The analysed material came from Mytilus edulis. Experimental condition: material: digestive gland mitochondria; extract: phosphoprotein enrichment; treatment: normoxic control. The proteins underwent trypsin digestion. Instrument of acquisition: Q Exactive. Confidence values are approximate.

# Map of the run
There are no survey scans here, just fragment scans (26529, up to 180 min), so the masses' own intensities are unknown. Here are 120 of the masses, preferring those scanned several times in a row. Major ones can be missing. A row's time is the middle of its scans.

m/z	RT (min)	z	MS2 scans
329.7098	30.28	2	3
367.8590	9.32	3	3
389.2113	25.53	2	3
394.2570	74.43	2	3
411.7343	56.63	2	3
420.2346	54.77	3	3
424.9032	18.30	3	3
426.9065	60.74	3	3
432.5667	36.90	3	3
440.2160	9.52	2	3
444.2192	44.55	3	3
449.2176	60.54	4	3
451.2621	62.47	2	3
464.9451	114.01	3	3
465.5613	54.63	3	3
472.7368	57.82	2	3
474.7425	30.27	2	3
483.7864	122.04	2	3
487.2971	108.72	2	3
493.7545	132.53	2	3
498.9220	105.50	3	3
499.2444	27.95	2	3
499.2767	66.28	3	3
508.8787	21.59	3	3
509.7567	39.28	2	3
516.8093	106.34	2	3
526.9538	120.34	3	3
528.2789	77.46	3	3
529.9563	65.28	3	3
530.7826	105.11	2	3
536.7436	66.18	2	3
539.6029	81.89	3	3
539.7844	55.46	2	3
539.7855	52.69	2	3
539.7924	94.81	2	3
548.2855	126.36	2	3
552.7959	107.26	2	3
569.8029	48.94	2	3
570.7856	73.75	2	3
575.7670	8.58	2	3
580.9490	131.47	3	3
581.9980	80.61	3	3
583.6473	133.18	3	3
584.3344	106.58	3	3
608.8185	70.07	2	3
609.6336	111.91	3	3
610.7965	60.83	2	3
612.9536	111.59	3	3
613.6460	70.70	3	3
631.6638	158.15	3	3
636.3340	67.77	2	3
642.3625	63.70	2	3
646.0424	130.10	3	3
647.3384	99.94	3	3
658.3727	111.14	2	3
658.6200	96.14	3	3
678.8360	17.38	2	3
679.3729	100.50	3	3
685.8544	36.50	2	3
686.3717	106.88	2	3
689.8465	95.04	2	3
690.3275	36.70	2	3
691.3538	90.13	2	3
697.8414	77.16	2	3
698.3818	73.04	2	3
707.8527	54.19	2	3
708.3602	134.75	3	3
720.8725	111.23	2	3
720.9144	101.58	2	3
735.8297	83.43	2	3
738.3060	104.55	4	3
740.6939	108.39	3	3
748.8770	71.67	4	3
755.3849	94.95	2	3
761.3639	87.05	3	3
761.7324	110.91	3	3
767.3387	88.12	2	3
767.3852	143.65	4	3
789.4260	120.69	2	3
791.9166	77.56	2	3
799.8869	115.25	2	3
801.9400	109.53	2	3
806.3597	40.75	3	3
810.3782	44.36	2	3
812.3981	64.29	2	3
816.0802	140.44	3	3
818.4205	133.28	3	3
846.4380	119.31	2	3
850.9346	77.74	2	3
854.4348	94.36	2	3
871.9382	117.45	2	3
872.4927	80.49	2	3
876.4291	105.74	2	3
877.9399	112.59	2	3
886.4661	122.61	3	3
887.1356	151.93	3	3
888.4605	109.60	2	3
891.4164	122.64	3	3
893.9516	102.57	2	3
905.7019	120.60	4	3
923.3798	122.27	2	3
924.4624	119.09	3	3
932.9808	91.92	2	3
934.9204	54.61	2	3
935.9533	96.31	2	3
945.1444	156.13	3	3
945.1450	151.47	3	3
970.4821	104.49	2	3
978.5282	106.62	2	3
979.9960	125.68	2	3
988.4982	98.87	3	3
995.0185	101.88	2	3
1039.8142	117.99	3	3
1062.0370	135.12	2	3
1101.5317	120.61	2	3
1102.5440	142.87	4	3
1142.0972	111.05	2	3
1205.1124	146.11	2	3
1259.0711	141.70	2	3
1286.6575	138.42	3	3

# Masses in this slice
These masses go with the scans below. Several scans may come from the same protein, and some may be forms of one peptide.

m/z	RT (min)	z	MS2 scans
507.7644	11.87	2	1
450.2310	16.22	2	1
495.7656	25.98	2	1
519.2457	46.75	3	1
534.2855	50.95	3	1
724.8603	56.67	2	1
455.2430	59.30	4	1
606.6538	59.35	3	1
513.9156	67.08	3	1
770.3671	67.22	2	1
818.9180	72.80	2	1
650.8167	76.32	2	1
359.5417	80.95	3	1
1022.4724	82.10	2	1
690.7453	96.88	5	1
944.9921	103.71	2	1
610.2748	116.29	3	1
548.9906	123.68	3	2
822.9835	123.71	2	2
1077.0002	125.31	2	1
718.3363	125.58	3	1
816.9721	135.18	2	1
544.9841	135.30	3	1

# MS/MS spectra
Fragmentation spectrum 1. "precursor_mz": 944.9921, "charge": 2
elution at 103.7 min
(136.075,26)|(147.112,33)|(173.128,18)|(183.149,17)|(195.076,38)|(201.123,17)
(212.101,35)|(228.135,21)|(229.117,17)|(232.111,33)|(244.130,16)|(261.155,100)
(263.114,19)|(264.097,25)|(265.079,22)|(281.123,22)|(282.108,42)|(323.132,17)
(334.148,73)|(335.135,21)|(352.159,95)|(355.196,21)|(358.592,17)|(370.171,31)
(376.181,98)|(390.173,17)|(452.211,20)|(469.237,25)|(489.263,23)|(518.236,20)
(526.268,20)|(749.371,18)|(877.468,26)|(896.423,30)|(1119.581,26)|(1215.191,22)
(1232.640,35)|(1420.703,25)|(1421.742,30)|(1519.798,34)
What it could be:
1. NPSAVSTLNQFQLLN[Deamidated]NK	95%
Peak annotations: 147.11: y1, 195.08: b2-NH3, 201.12: internal LN[Deamidated]-CO, 212.10: b2, 229.12: internal LN[Deamidated], 244.13: y2-NH3, 261.16: y2, 281.12: b3-H2O, 282.11: b3-NH3, 352.16: b4-H2O, 355.20: internal PSAV, 370.17: b4, 376.18: y3, 390.17: internal NQF, 452.21: b5-NH3, 469.24: b5, 489.26: y4, 518.24: internal NQFQ, 877.47: y7, 1119.58: y9, 1232.64: y10, 1519.80: y13

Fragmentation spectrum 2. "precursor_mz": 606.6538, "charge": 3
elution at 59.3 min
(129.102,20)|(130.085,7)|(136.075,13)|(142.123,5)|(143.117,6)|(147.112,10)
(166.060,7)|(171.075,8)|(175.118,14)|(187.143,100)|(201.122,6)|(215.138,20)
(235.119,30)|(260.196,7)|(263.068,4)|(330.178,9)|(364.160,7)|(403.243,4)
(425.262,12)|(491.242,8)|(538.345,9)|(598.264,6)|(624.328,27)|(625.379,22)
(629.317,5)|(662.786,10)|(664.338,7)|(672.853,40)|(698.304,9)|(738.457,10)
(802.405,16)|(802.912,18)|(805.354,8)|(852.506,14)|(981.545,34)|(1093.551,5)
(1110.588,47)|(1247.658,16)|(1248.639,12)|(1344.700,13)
What it could be:
1. TLTSAPHEENLSLHIR	99%
Peak annotations: 175.12: y1, 187.14: a2, 201.12: internal LS, 215.14: b2, 235.12: internal PH, 364.16: internal PHE, 425.26: y3, 538.35: y4, 624.33: y10++, 625.38: y5, 664.34: y11-NH3++, 672.85: y11++, 738.46: y6, 802.41: y14++, 802.91: y14++ 13C, 852.51: y7, 981.55: y8, 1093.55: y9-NH3, 1110.59: y9, 1247.66: y10, 1344.70: y11

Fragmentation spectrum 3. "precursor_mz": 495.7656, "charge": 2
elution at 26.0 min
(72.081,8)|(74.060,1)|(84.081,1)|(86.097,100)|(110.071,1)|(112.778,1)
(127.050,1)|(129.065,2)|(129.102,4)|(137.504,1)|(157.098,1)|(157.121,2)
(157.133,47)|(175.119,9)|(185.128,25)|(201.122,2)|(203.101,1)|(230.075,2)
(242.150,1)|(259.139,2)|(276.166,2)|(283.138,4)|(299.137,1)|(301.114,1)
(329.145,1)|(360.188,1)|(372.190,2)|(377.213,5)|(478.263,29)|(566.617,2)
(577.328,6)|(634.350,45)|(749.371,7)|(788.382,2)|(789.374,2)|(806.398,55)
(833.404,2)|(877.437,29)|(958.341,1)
What it could be:
1. LAGDGVTTTR	99%
Peak annotations: 72.08: V immonium, 74.06: T immonium, 86.10: L/I immonium, 129.07: internal AG, 129.10: internal GV-CO, 157.10: internal GV, 157.13: a2, 175.12: y1, 185.13: b2, 201.12: internal VT, 203.10: internal TT, 230.08: internal GDG, 242.15: b3, 259.14: y2-NH3, 276.17: y2, 301.11: internal AGDG, 329.15: internal GDGV, 360.19: y3-NH3, 377.21: y3, 478.26: y4, 577.33: y5, 634.35: y6, 749.37: y7, 788.38: y8-H2O, 789.37: y8-NH3, 806.40: y8, 877.44: y9

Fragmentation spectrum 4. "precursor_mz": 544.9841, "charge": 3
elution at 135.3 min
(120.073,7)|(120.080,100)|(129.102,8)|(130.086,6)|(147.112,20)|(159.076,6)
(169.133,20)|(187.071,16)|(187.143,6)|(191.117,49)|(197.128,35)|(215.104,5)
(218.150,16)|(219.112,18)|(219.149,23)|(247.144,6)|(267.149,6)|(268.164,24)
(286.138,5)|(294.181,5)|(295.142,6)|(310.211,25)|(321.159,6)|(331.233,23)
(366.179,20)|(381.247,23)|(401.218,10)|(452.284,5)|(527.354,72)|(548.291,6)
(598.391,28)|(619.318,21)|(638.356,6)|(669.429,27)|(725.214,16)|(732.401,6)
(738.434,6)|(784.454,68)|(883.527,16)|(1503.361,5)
What it could be:
1. AFFVATLVDAAPVLAK	99%
Peak annotations: 120.08: F immonium, 129.10: y1-H2O, 130.09: y1-NH3, 147.11: y1, 159.08: internal DA-CO, 169.13: internal PV-CO, 187.07: internal DA, 191.12: a2, 197.13: internal PV, 215.10: internal VD, 218.15: y2, 219.11: b2, 219.15: internal FV-CO, 247.14: internal FV, 267.15: internal FF-CO, 268.16: internal APV, 286.14: internal VDA, 295.14: internal FF, 310.21: internal PVL, 331.23: y3, 366.18: b3, 381.25: internal APVL, 527.35: y5, 598.39: y6, 619.32: b6-H2O, 669.43: y7, 732.40: b7-H2O, 784.45: y8, 883.53: y9

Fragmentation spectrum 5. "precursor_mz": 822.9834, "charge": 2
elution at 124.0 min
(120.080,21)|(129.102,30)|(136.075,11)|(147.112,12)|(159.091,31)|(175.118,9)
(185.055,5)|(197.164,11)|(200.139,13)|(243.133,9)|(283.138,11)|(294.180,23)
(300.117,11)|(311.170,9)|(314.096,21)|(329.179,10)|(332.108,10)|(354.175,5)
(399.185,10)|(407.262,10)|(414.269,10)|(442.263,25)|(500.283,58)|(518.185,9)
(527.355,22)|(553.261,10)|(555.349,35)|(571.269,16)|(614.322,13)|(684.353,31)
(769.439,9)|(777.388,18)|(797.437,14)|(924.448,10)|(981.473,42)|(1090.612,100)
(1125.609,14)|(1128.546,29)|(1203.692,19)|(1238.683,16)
What it could be:
1. KAELLPSDVTALIFK	99%
Peak annotations: 120.08: F immonium, 129.10: y1-H2O, 147.11: y1, 200.14: b2, 294.18: y2, 300.12: internal PSD, 311.17: b3-H2O, 329.18: b3, 399.19: internal PSDV, 407.26: y3, 414.27: a4, 442.26: b4, 527.36: a5, 555.35: b5, 571.27: internal PSDVTA, 1090.61: y10, 1125.61: b11, 1203.69: y11, 1238.68: b12
Probably mixed in: DSEWFGFYNPGQAK (2+), giving 332.11: b3, 500.28: y5, 518.19: b4, 614.32: y6, 777.39: y7, 924.45: y8, 981.47: y9, 1128.55: y10

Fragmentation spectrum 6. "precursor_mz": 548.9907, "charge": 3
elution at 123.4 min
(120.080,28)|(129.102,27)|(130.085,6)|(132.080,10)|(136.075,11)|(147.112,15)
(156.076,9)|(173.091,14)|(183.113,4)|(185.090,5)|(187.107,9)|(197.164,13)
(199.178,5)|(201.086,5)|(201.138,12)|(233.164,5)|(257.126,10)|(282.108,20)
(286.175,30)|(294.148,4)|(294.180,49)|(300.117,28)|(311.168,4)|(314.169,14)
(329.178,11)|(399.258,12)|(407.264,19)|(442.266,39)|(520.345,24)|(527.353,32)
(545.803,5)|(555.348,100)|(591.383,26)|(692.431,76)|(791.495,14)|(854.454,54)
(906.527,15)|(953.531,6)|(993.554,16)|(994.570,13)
Same neutral mass as scan 5, in a different charge state. Recurring here: that scan's b3, b4, b5, y1, y2 and y3.
What it could be:
1. KAELLPSDVTALIFK	99%
Peak annotations: 120.08: F immonium, 129.10: y1-H2O, 130.09: y1-NH3, 147.11: y1, 173.09: internal TA, 183.11: b2-NH3, 185.09: internal PS, 201.09: internal AE, 282.11: internal PSD-H2O, 286.18: internal TAL, 294.18: y2, 300.12: internal PSD, 311.17: b3-H2O, 314.17: internal AEL, 329.18: b3, 399.26: internal TALI, 407.26: y3, 442.27: b4, 520.35: y4, 527.35: a5, 545.80: y10++, 555.35: b5, 591.38: y5, 692.43: y6, 791.50: y7, 854.45: b8, 906.53: y8, 953.53: b9, 993.55: y9

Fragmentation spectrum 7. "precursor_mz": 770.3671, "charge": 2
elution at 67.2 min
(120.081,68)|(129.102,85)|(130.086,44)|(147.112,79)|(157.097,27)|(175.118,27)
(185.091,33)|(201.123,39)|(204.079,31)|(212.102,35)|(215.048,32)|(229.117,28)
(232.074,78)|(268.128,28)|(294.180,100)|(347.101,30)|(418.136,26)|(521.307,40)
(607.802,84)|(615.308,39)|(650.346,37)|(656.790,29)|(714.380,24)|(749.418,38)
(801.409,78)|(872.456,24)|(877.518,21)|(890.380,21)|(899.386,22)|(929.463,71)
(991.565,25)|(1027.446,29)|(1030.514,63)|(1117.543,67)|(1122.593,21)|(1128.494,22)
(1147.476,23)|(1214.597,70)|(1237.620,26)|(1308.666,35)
What it could be:
1. AC[Carbamidomethyl]ADMNKVEGAVFK	99%
Peak annotations: 120.08: F immonium, 129.10: y1-H2O, 130.09: y1-NH3, 147.11: y1, 201.12: internal VE-CO, 204.08: a2, 229.12: internal VE, 232.07: b2, 294.18: y2, 347.10: internal C[Carbamidomethyl]AD, 418.14: b4, 521.31: y5, 650.35: y6, 749.42: y7, 877.52: y8, 890.38: b8, 991.57: y9, 1122.59: y10, 1147.48: b11, 1237.62: y11, 1308.67: y12

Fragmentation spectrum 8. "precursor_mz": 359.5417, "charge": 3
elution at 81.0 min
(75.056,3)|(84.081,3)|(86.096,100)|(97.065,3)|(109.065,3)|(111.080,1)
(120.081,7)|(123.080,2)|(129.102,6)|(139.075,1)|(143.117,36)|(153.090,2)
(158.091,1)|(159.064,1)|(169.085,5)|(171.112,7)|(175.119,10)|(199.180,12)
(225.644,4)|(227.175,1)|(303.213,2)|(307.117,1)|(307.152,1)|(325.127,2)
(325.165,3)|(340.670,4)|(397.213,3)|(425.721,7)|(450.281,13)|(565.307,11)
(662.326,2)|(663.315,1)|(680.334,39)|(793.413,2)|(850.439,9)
What it could be:
1. ILGIDDFKR	99%
Peak annotations: 84.08: K-NH3 immonium, 86.10: L/I immonium, 120.08: F immonium, 143.12: internal LG-CO, 158.09: y1-NH3, 171.11: internal LG, 175.12: y1, 199.18: a2, 225.64: y3++, 227.18: b2, 303.21: y2, 340.67: y5++, 397.21: y6++, 425.72: y7++, 450.28: y3, 565.31: y4, 662.33: y5-H2O, 663.32: y5-NH3, 680.33: y5, 793.41: y6, 850.44: y7

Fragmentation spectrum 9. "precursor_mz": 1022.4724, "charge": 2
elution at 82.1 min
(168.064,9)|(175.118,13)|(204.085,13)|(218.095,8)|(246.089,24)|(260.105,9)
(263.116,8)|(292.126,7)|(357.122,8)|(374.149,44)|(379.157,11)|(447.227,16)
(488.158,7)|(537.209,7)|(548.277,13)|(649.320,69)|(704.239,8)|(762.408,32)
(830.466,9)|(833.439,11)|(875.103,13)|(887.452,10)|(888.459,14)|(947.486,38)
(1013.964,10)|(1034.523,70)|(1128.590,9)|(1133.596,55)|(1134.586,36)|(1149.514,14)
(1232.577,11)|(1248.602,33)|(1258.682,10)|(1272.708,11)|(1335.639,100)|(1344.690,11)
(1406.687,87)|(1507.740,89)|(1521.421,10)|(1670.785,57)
What it could be:
1. NMQYTASDVSNAITTGQSR	99%
Peak annotations: 175.12: y1, 218.10: a2, 246.09: b2, 260.11: internal MQ, 292.13: internal QY, 357.12: b3-NH3, 374.15: b3, 447.23: y4, 537.21: b4, 548.28: y5, 649.32: y6, 762.41: y7, 833.44: y8, 947.49: y9, 1013.96: precursor-NH3++, 1034.52: y10, 1133.60: y11, 1248.60: y12, 1335.64: y13, 1406.69: y14, 1507.74: y15, 1670.79: y16

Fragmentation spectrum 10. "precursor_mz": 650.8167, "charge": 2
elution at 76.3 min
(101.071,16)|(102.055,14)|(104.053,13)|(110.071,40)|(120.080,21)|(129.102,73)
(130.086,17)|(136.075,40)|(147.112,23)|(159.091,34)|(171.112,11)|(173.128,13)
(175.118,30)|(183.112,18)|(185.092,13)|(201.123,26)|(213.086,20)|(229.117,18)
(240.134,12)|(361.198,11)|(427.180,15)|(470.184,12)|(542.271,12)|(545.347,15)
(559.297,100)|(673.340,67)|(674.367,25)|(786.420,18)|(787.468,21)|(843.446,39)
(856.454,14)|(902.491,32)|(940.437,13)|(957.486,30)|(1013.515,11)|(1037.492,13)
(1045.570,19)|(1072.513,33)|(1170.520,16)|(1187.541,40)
What it could be:
1. IDDNGLNPTWR	99%
Peak annotations: 159.09: W immonium, 171.11: internal GL, 175.12: y1, 201.12: a2, 229.12: b2, 361.20: y2, 542.27: y4-NH3, 559.30: y4, 673.34: y5, 786.42: y6, 843.45: y7, 940.44: b9, 957.49: y8, 1072.51: y9, 1170.52: y10-NH3, 1187.54: y10

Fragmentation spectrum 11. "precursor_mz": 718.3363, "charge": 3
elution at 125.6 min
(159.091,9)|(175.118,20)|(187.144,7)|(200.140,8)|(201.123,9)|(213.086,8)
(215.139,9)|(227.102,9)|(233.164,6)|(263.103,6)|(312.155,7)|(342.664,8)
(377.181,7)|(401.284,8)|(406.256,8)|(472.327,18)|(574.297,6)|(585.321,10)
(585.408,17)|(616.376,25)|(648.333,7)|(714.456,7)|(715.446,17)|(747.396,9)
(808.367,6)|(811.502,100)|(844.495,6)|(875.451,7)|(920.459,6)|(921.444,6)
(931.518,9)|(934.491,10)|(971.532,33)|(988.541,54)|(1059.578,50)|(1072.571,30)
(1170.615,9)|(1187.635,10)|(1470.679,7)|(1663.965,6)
What it could be:
1. ENC[Carbamidomethyl]SNTFDITC[Carbamidomethyl]PELALIR	99%
Peak annotations: 175.12: y1, 187.14: internal IT-CO, 215.14: internal IT, 227.10: internal PE, 263.10: internal FD, 401.28: y3, 406.26: y7++, 472.33: y4, 585.41: y5, 714.46: y6, 811.50: y7, 875.45: y15++, 971.53: y8, 1072.57: y9

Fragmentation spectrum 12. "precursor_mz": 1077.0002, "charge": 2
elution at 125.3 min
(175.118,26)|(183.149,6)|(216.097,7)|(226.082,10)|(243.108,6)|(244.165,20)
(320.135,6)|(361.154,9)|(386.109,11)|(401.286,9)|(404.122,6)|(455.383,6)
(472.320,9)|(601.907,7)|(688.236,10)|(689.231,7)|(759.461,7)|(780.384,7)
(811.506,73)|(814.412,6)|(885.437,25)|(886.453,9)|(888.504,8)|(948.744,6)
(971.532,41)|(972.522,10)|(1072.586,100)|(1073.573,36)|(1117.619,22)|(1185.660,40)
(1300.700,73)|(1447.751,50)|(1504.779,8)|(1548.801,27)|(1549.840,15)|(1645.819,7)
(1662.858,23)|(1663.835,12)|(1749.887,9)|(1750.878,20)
The same neutral mass as scan 11, in a different charge state and at about the same time. Shared peaks include that scan's y1, y3, y4, y7, y8 and y9.
What it could be:
1. ENC[Carbamidomethyl]SNTFDITC[Carbamidomethyl]PELALIR	99%
Peak annotations: 175.12: y1, 216.10: a2, 226.08: b2-H2O, 386.11: b3-H2O, 401.29: y3, 404.12: b3, 472.32: y4, 688.24: b6-H2O, 689.23: b6-NH3, 811.51: y7, 971.53: y8, 1072.59: y9, 1185.66: y10, 1300.70: y11, 1447.75: y12, 1548.80: y13, 1645.82: y14-NH3, 1662.86: y14, 1749.89: y15

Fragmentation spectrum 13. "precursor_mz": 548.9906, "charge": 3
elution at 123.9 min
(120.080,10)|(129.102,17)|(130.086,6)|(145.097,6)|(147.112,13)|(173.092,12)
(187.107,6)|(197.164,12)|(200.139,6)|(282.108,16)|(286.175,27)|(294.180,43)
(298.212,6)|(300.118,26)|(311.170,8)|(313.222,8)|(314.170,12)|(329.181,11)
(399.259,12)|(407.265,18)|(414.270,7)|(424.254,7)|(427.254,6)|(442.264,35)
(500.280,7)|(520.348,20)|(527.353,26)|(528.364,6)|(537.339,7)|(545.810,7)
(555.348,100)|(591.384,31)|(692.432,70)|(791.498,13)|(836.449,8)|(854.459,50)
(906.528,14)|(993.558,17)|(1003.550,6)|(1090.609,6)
The same precursor as scan 6. Recurring here: that scan's y3, y4, y5, y6, y7, y8, y9 and y10++.
What it could be:
1. KAELLPSDVTALIFK	99%
Peak annotations: 120.08: F immonium, 129.10: y1-H2O, 130.09: y1-NH3, 145.10: internal TA-CO, 147.11: y1, 173.09: internal TA, 200.14: b2, 282.11: internal PSD-H2O, 286.18: internal TAL, 294.18: y2, 298.21: internal ALI, 300.12: internal PSD, 311.17: b3-H2O, 314.17: internal AEL, 329.18: b3, 399.26: internal TALI, 407.27: y3, 414.27: a4, 424.25: b4-H2O, 427.25: internal AELL, 442.26: b4, 520.35: y4, 527.35: a5, 537.34: b5-H2O, 545.81: y10++, 555.35: b5, 591.38: y5, 692.43: y6, 791.50: y7, 836.45: b8-H2O, 854.46: b8, 906.53: y8, 993.56: y9, 1090.61: y10

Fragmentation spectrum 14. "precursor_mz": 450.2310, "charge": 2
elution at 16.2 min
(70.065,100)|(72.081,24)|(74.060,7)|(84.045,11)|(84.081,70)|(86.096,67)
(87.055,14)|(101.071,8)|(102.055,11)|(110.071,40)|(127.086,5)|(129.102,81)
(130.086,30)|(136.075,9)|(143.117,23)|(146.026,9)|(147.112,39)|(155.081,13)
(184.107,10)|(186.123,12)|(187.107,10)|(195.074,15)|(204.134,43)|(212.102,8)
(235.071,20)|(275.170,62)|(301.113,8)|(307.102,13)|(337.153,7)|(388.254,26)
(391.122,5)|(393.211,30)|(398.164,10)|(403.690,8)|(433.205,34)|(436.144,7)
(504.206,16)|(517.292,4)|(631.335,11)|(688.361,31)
What it could be:
1. NPGNEIAGK	99%
Peak annotations: 70.07: P immonium, 84.05: E-H2O immonium, 84.08: K-NH3 immonium, 86.10: L/I immonium, 87.06: a1, 102.06: E immonium, 127.09: internal PG-CO, 129.10: y1-H2O, 130.09: y1-NH3, 147.11: y1, 155.08: internal PG, 184.11: a2, 186.12: y2-H2O, 187.11: y2-NH3, 195.07: b2-NH3, 204.13: y2, 212.10: b2, 275.17: y3, 301.11: internal GNE, 388.25: y4, 393.21: y8++, 398.16: internal PGNE, 517.29: y5, 631.34: y6, 688.36: y7

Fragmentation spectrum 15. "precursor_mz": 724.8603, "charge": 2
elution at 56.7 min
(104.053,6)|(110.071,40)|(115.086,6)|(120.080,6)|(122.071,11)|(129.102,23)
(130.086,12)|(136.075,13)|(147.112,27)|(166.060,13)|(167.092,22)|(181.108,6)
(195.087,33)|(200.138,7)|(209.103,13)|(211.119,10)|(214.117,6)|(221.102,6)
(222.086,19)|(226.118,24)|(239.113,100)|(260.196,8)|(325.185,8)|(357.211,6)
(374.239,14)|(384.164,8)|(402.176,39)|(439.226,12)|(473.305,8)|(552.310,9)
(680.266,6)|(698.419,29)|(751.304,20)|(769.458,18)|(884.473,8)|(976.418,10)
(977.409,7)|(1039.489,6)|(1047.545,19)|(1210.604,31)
What it could be:
1. THYYDAPQVNIK	99%
Peak annotations: 110.07: H immonium, 129.10: y1-H2O, 130.09: y1-NH3, 136.08: Y immonium, 147.11: y1, 211.12: a2, 214.12: internal VN, 221.10: b2-H2O, 226.12: internal PQ, 239.11: b2, 260.20: y2, 325.19: internal PQV, 357.21: y3-NH3, 374.24: y3, 384.16: b3-H2O, 402.18: b3, 439.23: internal PQVN, 473.31: y4, 552.31: internal PQVNI, 680.27: b5, 698.42: y6, 751.30: b6, 769.46: y7, 884.47: y8, 976.42: b8, 1047.55: y9, 1210.60: y10

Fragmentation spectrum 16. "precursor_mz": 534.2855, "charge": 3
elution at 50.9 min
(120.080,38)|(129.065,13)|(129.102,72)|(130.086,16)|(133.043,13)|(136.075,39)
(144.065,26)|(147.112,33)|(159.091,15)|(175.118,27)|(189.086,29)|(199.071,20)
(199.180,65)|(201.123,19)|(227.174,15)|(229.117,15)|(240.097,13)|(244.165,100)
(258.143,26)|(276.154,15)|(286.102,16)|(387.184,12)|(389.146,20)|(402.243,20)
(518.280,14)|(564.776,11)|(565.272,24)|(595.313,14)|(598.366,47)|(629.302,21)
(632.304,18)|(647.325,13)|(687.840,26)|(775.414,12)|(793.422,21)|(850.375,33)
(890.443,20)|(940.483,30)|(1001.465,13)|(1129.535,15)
What it could be:
1. LIVEQQDKELEEK	99%
Peak annotations: 129.10: y1-H2O, 130.09: y1-NH3, 147.11: y1, 199.18: a2, 227.17: b2, 258.14: y2-H2O, 276.15: y2, 387.18: y3-H2O, 518.28: y4, 564.78: y9-H2O++, 565.27: y9-NH3++, 647.33: y5, 687.84: y11++, 775.41: y6, 890.44: y7, 1129.54: y9-NH3

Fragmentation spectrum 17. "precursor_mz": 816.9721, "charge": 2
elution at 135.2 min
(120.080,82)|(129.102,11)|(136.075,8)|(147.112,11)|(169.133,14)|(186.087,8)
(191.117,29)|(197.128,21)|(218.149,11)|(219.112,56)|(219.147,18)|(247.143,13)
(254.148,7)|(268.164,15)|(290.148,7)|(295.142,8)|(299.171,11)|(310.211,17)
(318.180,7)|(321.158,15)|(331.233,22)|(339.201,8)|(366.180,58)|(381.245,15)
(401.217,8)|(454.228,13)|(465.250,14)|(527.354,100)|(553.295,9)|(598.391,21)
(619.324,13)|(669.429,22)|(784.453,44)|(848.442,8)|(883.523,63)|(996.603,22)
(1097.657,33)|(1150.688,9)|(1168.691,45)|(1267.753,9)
The same neutral mass as scan 4, in a different charge state and at about the same time. Shared peaks include scan 4's y1, y2, y3, y5, y6, y7, y8 and y9.
What it could be:
1. AFFVATLVDAAPVLAK	99%
Peak annotations: 120.08: F immonium, 129.10: y1-H2O, 147.11: y1, 169.13: internal PV-CO, 191.12: a2, 197.13: internal PV, 218.15: y2, 219.11: b2, 219.15: internal FV-CO, 247.14: internal FV, 268.16: internal APV, 295.14: internal FF, 310.21: internal PVL, 318.18: internal FVA, 331.23: y3, 339.20: internal AAPV, 366.18: b3, 465.25: b4, 527.35: y5, 598.39: y6, 619.32: b6-H2O, 669.43: y7, 784.45: y8, 883.52: y9, 996.60: y10, 1097.66: y11, 1150.69: y12-H2O, 1168.69: y12, 1267.75: y13

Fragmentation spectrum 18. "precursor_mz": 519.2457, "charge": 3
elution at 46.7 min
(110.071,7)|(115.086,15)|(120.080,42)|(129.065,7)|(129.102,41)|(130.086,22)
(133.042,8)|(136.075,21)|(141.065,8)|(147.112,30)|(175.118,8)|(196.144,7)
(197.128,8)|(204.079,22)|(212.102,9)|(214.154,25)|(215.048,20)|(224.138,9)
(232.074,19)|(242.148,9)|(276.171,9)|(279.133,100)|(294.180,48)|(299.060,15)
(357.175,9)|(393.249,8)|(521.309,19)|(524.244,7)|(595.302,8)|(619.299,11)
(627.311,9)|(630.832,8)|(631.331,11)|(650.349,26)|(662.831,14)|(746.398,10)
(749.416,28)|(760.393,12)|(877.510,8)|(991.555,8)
Compared with scan 7, this peptide measures about 16.00 Da heavier. Recurring here: scan 7's b2, y1, y2, y5, y6, y7, y8 and y9.
What it could be:
1. AC[Carbamidomethyl]ADM[Oxidation]NKVEGAVFK	99%
Peak annotations: 120.08: F immonium, 129.07: internal GA, 129.10: y1-H2O, 130.09: y1-NH3, 133.04: C(cam) immonium, 147.11: y1, 197.13: y3++, 204.08: a2, 232.07: b2, 276.17: y2-H2O, 294.18: y2, 357.18: internal VEGA, 393.25: y3, 521.31: y5, 627.31: y11++, 630.83: y12-CH4SO++, 631.33: y12-CH4SO++ 13C, 650.35: y6, 662.83: y12++, 749.42: y7, 877.51: y8, 991.56: y9

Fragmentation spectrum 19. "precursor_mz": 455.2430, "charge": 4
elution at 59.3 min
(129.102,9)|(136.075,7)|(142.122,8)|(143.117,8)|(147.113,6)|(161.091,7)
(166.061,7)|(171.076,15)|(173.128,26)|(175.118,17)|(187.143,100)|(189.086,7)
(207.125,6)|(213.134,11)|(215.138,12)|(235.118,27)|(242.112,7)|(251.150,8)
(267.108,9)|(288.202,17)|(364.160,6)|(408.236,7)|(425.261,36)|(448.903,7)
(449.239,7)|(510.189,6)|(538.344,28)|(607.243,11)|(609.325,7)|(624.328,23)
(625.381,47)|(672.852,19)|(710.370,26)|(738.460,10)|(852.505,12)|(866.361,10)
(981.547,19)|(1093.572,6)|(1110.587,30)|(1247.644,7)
Same neutral mass as scan 2, in a different charge state and at about the same time. Recurring here: that scan's y5, y6, y7, y8, y9, y10, y10++ and y11++.
What it could be:
1. TLTSAPHEENLSLHIR	99%
Peak annotations: 161.09: internal TS-CO, 171.08: internal TS-H2O, 175.12: y1, 187.14: a2, 189.09: internal TS, 207.13: internal PH-CO, 213.13: y3++, 215.14: b2, 235.12: internal PH, 251.15: internal LH, 267.11: internal HE, 288.20: y2, 364.16: internal PHE, 408.24: y3-NH3, 425.26: y3, 448.90: y11+++, 449.24: y11+++ 13C, 510.19: internal HEEN, 538.34: y4, 607.24: internal PHEEN, 624.33: y10++, 625.38: y5, 672.85: y11++, 738.46: y6, 852.51: y7, 981.55: y8, 1110.59: y9, 1247.64: y10

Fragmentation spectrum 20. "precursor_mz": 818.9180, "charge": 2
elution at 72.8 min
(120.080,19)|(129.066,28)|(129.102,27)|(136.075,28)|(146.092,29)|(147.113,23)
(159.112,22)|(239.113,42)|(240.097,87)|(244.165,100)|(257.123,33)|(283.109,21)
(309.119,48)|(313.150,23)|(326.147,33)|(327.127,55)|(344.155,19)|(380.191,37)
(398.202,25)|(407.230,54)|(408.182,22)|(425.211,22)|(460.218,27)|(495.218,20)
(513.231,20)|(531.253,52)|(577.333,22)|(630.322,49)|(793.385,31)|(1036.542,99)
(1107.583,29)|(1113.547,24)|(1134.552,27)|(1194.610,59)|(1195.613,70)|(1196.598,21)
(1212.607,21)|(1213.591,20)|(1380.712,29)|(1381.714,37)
What it could be:
1. QQSVSAPTNFAVYPK	99%
Peak annotations: 120.08: F immonium, 129.10: y1-H2O, 136.08: Y immonium, 147.11: y1, 239.11: b2-H2O, 240.10: b2-NH3, 244.17: y2, 257.12: b2, 313.15: internal PTN, 326.15: b3-H2O, 327.13: b3-NH3, 344.16: b3, 407.23: y3, 425.21: b4-H2O, 460.22: internal PTNF, 513.23: b5-NH3, 531.25: internal PTNFA, 577.33: y5, 630.32: internal PTNFAV, 1036.54: y9, 1107.58: y10, 1194.61: y11, 1195.61: y11 13C, 1212.61: b12-H2O, 1213.59: b12-NH3, 1380.71: y13, 1381.71: y13 13C

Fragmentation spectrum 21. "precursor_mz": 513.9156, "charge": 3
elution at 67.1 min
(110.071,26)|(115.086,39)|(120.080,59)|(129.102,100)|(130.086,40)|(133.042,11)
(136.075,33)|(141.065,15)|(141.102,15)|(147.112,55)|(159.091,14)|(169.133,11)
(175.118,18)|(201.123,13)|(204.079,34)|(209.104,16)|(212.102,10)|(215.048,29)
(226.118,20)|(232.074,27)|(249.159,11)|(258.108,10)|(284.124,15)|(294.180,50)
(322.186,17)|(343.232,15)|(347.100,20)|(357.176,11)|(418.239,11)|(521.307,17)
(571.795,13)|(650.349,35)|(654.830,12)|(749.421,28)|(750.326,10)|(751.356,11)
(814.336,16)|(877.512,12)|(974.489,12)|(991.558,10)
The same neutral mass as scan 7, at another charge and at about the same time. Recurring here: scan 7's b2, y1, y2, y5, y6, y7, y8 and y9.
What it could be:
1. AC[Carbamidomethyl]ADMNKVEGAVFK	99%
Peak annotations: 120.08: F immonium, 129.10: y1-H2O, 130.09: y1-NH3, 133.04: C(cam) immonium, 147.11: y1, 204.08: a2, 232.07: b2, 258.11: internal EGA, 294.18: y2, 347.10: internal C[Carbamidomethyl]AD, 357.18: internal VEGA, 521.31: y5, 650.35: y6, 654.83: y12++, 749.42: y7, 877.51: y8, 991.56: y9

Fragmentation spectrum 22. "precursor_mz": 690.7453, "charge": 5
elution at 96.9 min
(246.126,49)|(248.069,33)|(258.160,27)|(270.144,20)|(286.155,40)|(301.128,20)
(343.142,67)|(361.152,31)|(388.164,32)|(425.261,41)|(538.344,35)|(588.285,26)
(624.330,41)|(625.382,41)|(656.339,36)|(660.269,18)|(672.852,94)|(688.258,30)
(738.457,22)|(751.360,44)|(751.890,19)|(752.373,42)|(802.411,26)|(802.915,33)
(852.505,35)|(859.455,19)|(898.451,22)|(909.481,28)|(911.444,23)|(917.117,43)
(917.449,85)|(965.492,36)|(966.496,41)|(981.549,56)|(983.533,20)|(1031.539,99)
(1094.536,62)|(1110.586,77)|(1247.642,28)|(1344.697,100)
Relative to scan 19, the neutral mass is about 1631.75 Da heavier. Recurring here: that scan's y5, y6, y7, y8, y9, y10, y10++ and y11++.
What it could be:
1. ISC[Carbamidomethyl]LNLGSNEYHPFTLTSAPHEENLSLHIR	99%
Peak annotations: 248.07: internal SC[Carbamidomethyl], 301.13: internal YH, 343.14: b3-H2O, 361.15: b3, 388.16: internal C[Carbamidomethyl]LN, 425.26: y3, 538.34: y4, 588.29: b5, 624.33: y10++, 625.38: y5, 672.85: y11++, 738.46: y6, 751.89: y13++, 802.41: y14++, 802.92: y14++ 13C, 852.51: y7, 909.48: y16++, 917.12: y24+++, 917.45: y24+++ 13C, 981.55: y8, 1031.54: y18++, 1110.59: y9, 1247.64: y10, 1344.70: y11

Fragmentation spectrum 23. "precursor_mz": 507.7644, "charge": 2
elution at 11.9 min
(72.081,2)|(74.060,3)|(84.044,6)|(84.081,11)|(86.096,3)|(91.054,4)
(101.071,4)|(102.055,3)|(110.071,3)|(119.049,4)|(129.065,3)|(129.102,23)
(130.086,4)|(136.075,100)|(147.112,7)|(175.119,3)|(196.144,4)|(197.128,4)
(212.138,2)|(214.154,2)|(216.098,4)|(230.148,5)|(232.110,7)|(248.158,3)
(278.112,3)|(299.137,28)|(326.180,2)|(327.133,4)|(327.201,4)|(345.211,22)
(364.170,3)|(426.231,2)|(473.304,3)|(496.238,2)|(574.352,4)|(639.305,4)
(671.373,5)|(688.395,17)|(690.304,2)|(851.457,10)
What it could be:
1. YYNTKPTK	99%
Peak annotations: 74.06: T immonium, 84.08: K-NH3 immonium, 129.10: y1-H2O, 130.09: y1-NH3, 136.08: Y immonium, 147.11: y1, 216.10: internal NT, 230.15: y2-H2O, 248.16: y2, 278.11: internal YN, 299.14: a2, 327.13: b2, 327.20: y3-H2O, 345.21: y3, 426.23: y7++, 473.30: y4, 574.35: y5, 671.37: y6-NH3, 688.40: y6, 851.46: y7

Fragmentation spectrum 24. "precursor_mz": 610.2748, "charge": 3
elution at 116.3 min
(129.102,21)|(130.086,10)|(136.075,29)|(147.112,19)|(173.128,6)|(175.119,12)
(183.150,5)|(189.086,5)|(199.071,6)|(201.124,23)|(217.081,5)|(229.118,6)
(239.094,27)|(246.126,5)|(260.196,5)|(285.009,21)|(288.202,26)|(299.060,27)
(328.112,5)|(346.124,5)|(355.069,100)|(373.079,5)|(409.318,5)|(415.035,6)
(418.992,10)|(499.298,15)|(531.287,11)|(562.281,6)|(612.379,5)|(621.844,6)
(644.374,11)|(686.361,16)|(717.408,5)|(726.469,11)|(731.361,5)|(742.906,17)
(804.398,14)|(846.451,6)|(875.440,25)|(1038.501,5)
What it could be:
1. ESEESDIYAC[Carbamidomethyl]IQDLR isolated at M+1	99%
Peak annotations: 136.08: Y immonium, 175.12: y1, 189.09: a2, 199.07: b2-H2O, 217.08: b2, 288.20: y2, 328.11: b3-H2O, 346.12: b3, 531.29: y4, 644.37: y5, 804.40: y6, 875.44: y7, 1038.50: y8

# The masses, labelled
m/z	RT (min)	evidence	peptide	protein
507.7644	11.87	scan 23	YYNTKPTK	Apple domain-containing protein (A0A8S3UQX7)
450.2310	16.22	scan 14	NPGNEIAGK	Large ribosomal subunit protein uL11m (A0A8S3QS15)
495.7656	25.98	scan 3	LAGDGVTTTR	DUOX (A0A8S3TS27)
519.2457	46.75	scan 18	AC[Carbamidomethyl]ADM[Oxidation]NKVEGAVFK	DUOX (A0A8S3TS27)
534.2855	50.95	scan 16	LIVEQQDKELEEK	Large ribosomal subunit protein uL11m (A0A8S3QS15)
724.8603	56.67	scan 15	THYYDAPQVNIK	Apple domain-containing protein (A0A8S3UQX7)
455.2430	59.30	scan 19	TLTSAPHEENLSLHIR	DUOX (A0A8S3TS27)
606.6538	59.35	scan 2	TLTSAPHEENLSLHIR	DUOX (A0A8S3TS27)
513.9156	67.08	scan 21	AC[Carbamidomethyl]ADMNKVEGAVFK	DUOX (A0A8S3TS27)
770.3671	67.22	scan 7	AC[Carbamidomethyl]ADMNKVEGAVFK	DUOX (A0A8S3TS27)
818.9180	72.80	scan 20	QQSVSAPTNFAVYPK	DUOX (A0A8S3TS27)
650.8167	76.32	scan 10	IDDNGLNPTWR	Phosphoinositide phospholipase C (A0A8S3UCE1)
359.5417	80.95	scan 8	ILGIDDFKR	Phosphoinositide phospholipase C (A0A8S3UCE1)
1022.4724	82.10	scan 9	NMQYTASDVSNAITTGQSR	Apple domain-containing protein (A0A8S3UQX7)
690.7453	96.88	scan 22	ISC[Carbamidomethyl]LNLGSNEYHPFTLTSAPHEENLSLHIR	DUOX (A0A8S3TS27)
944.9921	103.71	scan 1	NPSAVSTLNQFQLLN[Deamidated]NK	Apple domain-containing protein (A0A8S3UQX7)
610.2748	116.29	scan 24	ESEESDIYAC[Carbamidomethyl]IQDLR isolated at M+1	Phosphoinositide phospholipase C (A0A8S3UCE1)
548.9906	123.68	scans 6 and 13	KAELLPSDVTALIFK	DUOX (A0A8S3TS27)
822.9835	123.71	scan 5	KAELLPSDVTALIFK	DUOX (A0A8S3TS27)
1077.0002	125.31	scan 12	ENC[Carbamidomethyl]SNTFDITC[Carbamidomethyl]PELALIR	Phosphoinositide phospholipase C (A0A8S3UCE1)
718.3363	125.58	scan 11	ENC[Carbamidomethyl]SNTFDITC[Carbamidomethyl]PELALIR	Phosphoinositide phospholipase C (A0A8S3UCE1)
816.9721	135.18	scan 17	AFFVATLVDAAPVLAK	Apple domain-containing protein (A0A8S3UQX7)
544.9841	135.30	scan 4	AFFVATLVDAAPVLAK	Apple domain-containing protein (A0A8S3UQX7)

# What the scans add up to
- Scans 1, 4, 9, 15, 17 and 23: 5 peptides of Apple domain-containing protein (MEDL_58046, A0A8S3UQX7). These scans cover residues 356-371, 483-518, 645-656 and 761-768 of its 823 residues.
- Scans 2, 3, 5, 6, 7, 13, 18, 19, 20, 21 and 22: 6 peptides of DUOX (MEDL_49121, A0A8S3TS27). These scans cover residues 512-526, 580-589, 779-793, 808-837 and 1033-1046 of its 1052 residues.
- Scans 8, 10, 11, 12 and 24: 4 peptides of Phosphoinositide phospholipase C (MEDL_50961, A0A8S3UCE1). These scans cover residues 114-142, 200-214 and 266-274 of its 393 residues.
- Scans 14 and 16: 2 peptides of Large ribosomal subunit protein uL11m (MEDL_11000, A0A8S3QS15). These scans cover residues 459-467 and 527-539 of its 547 residues.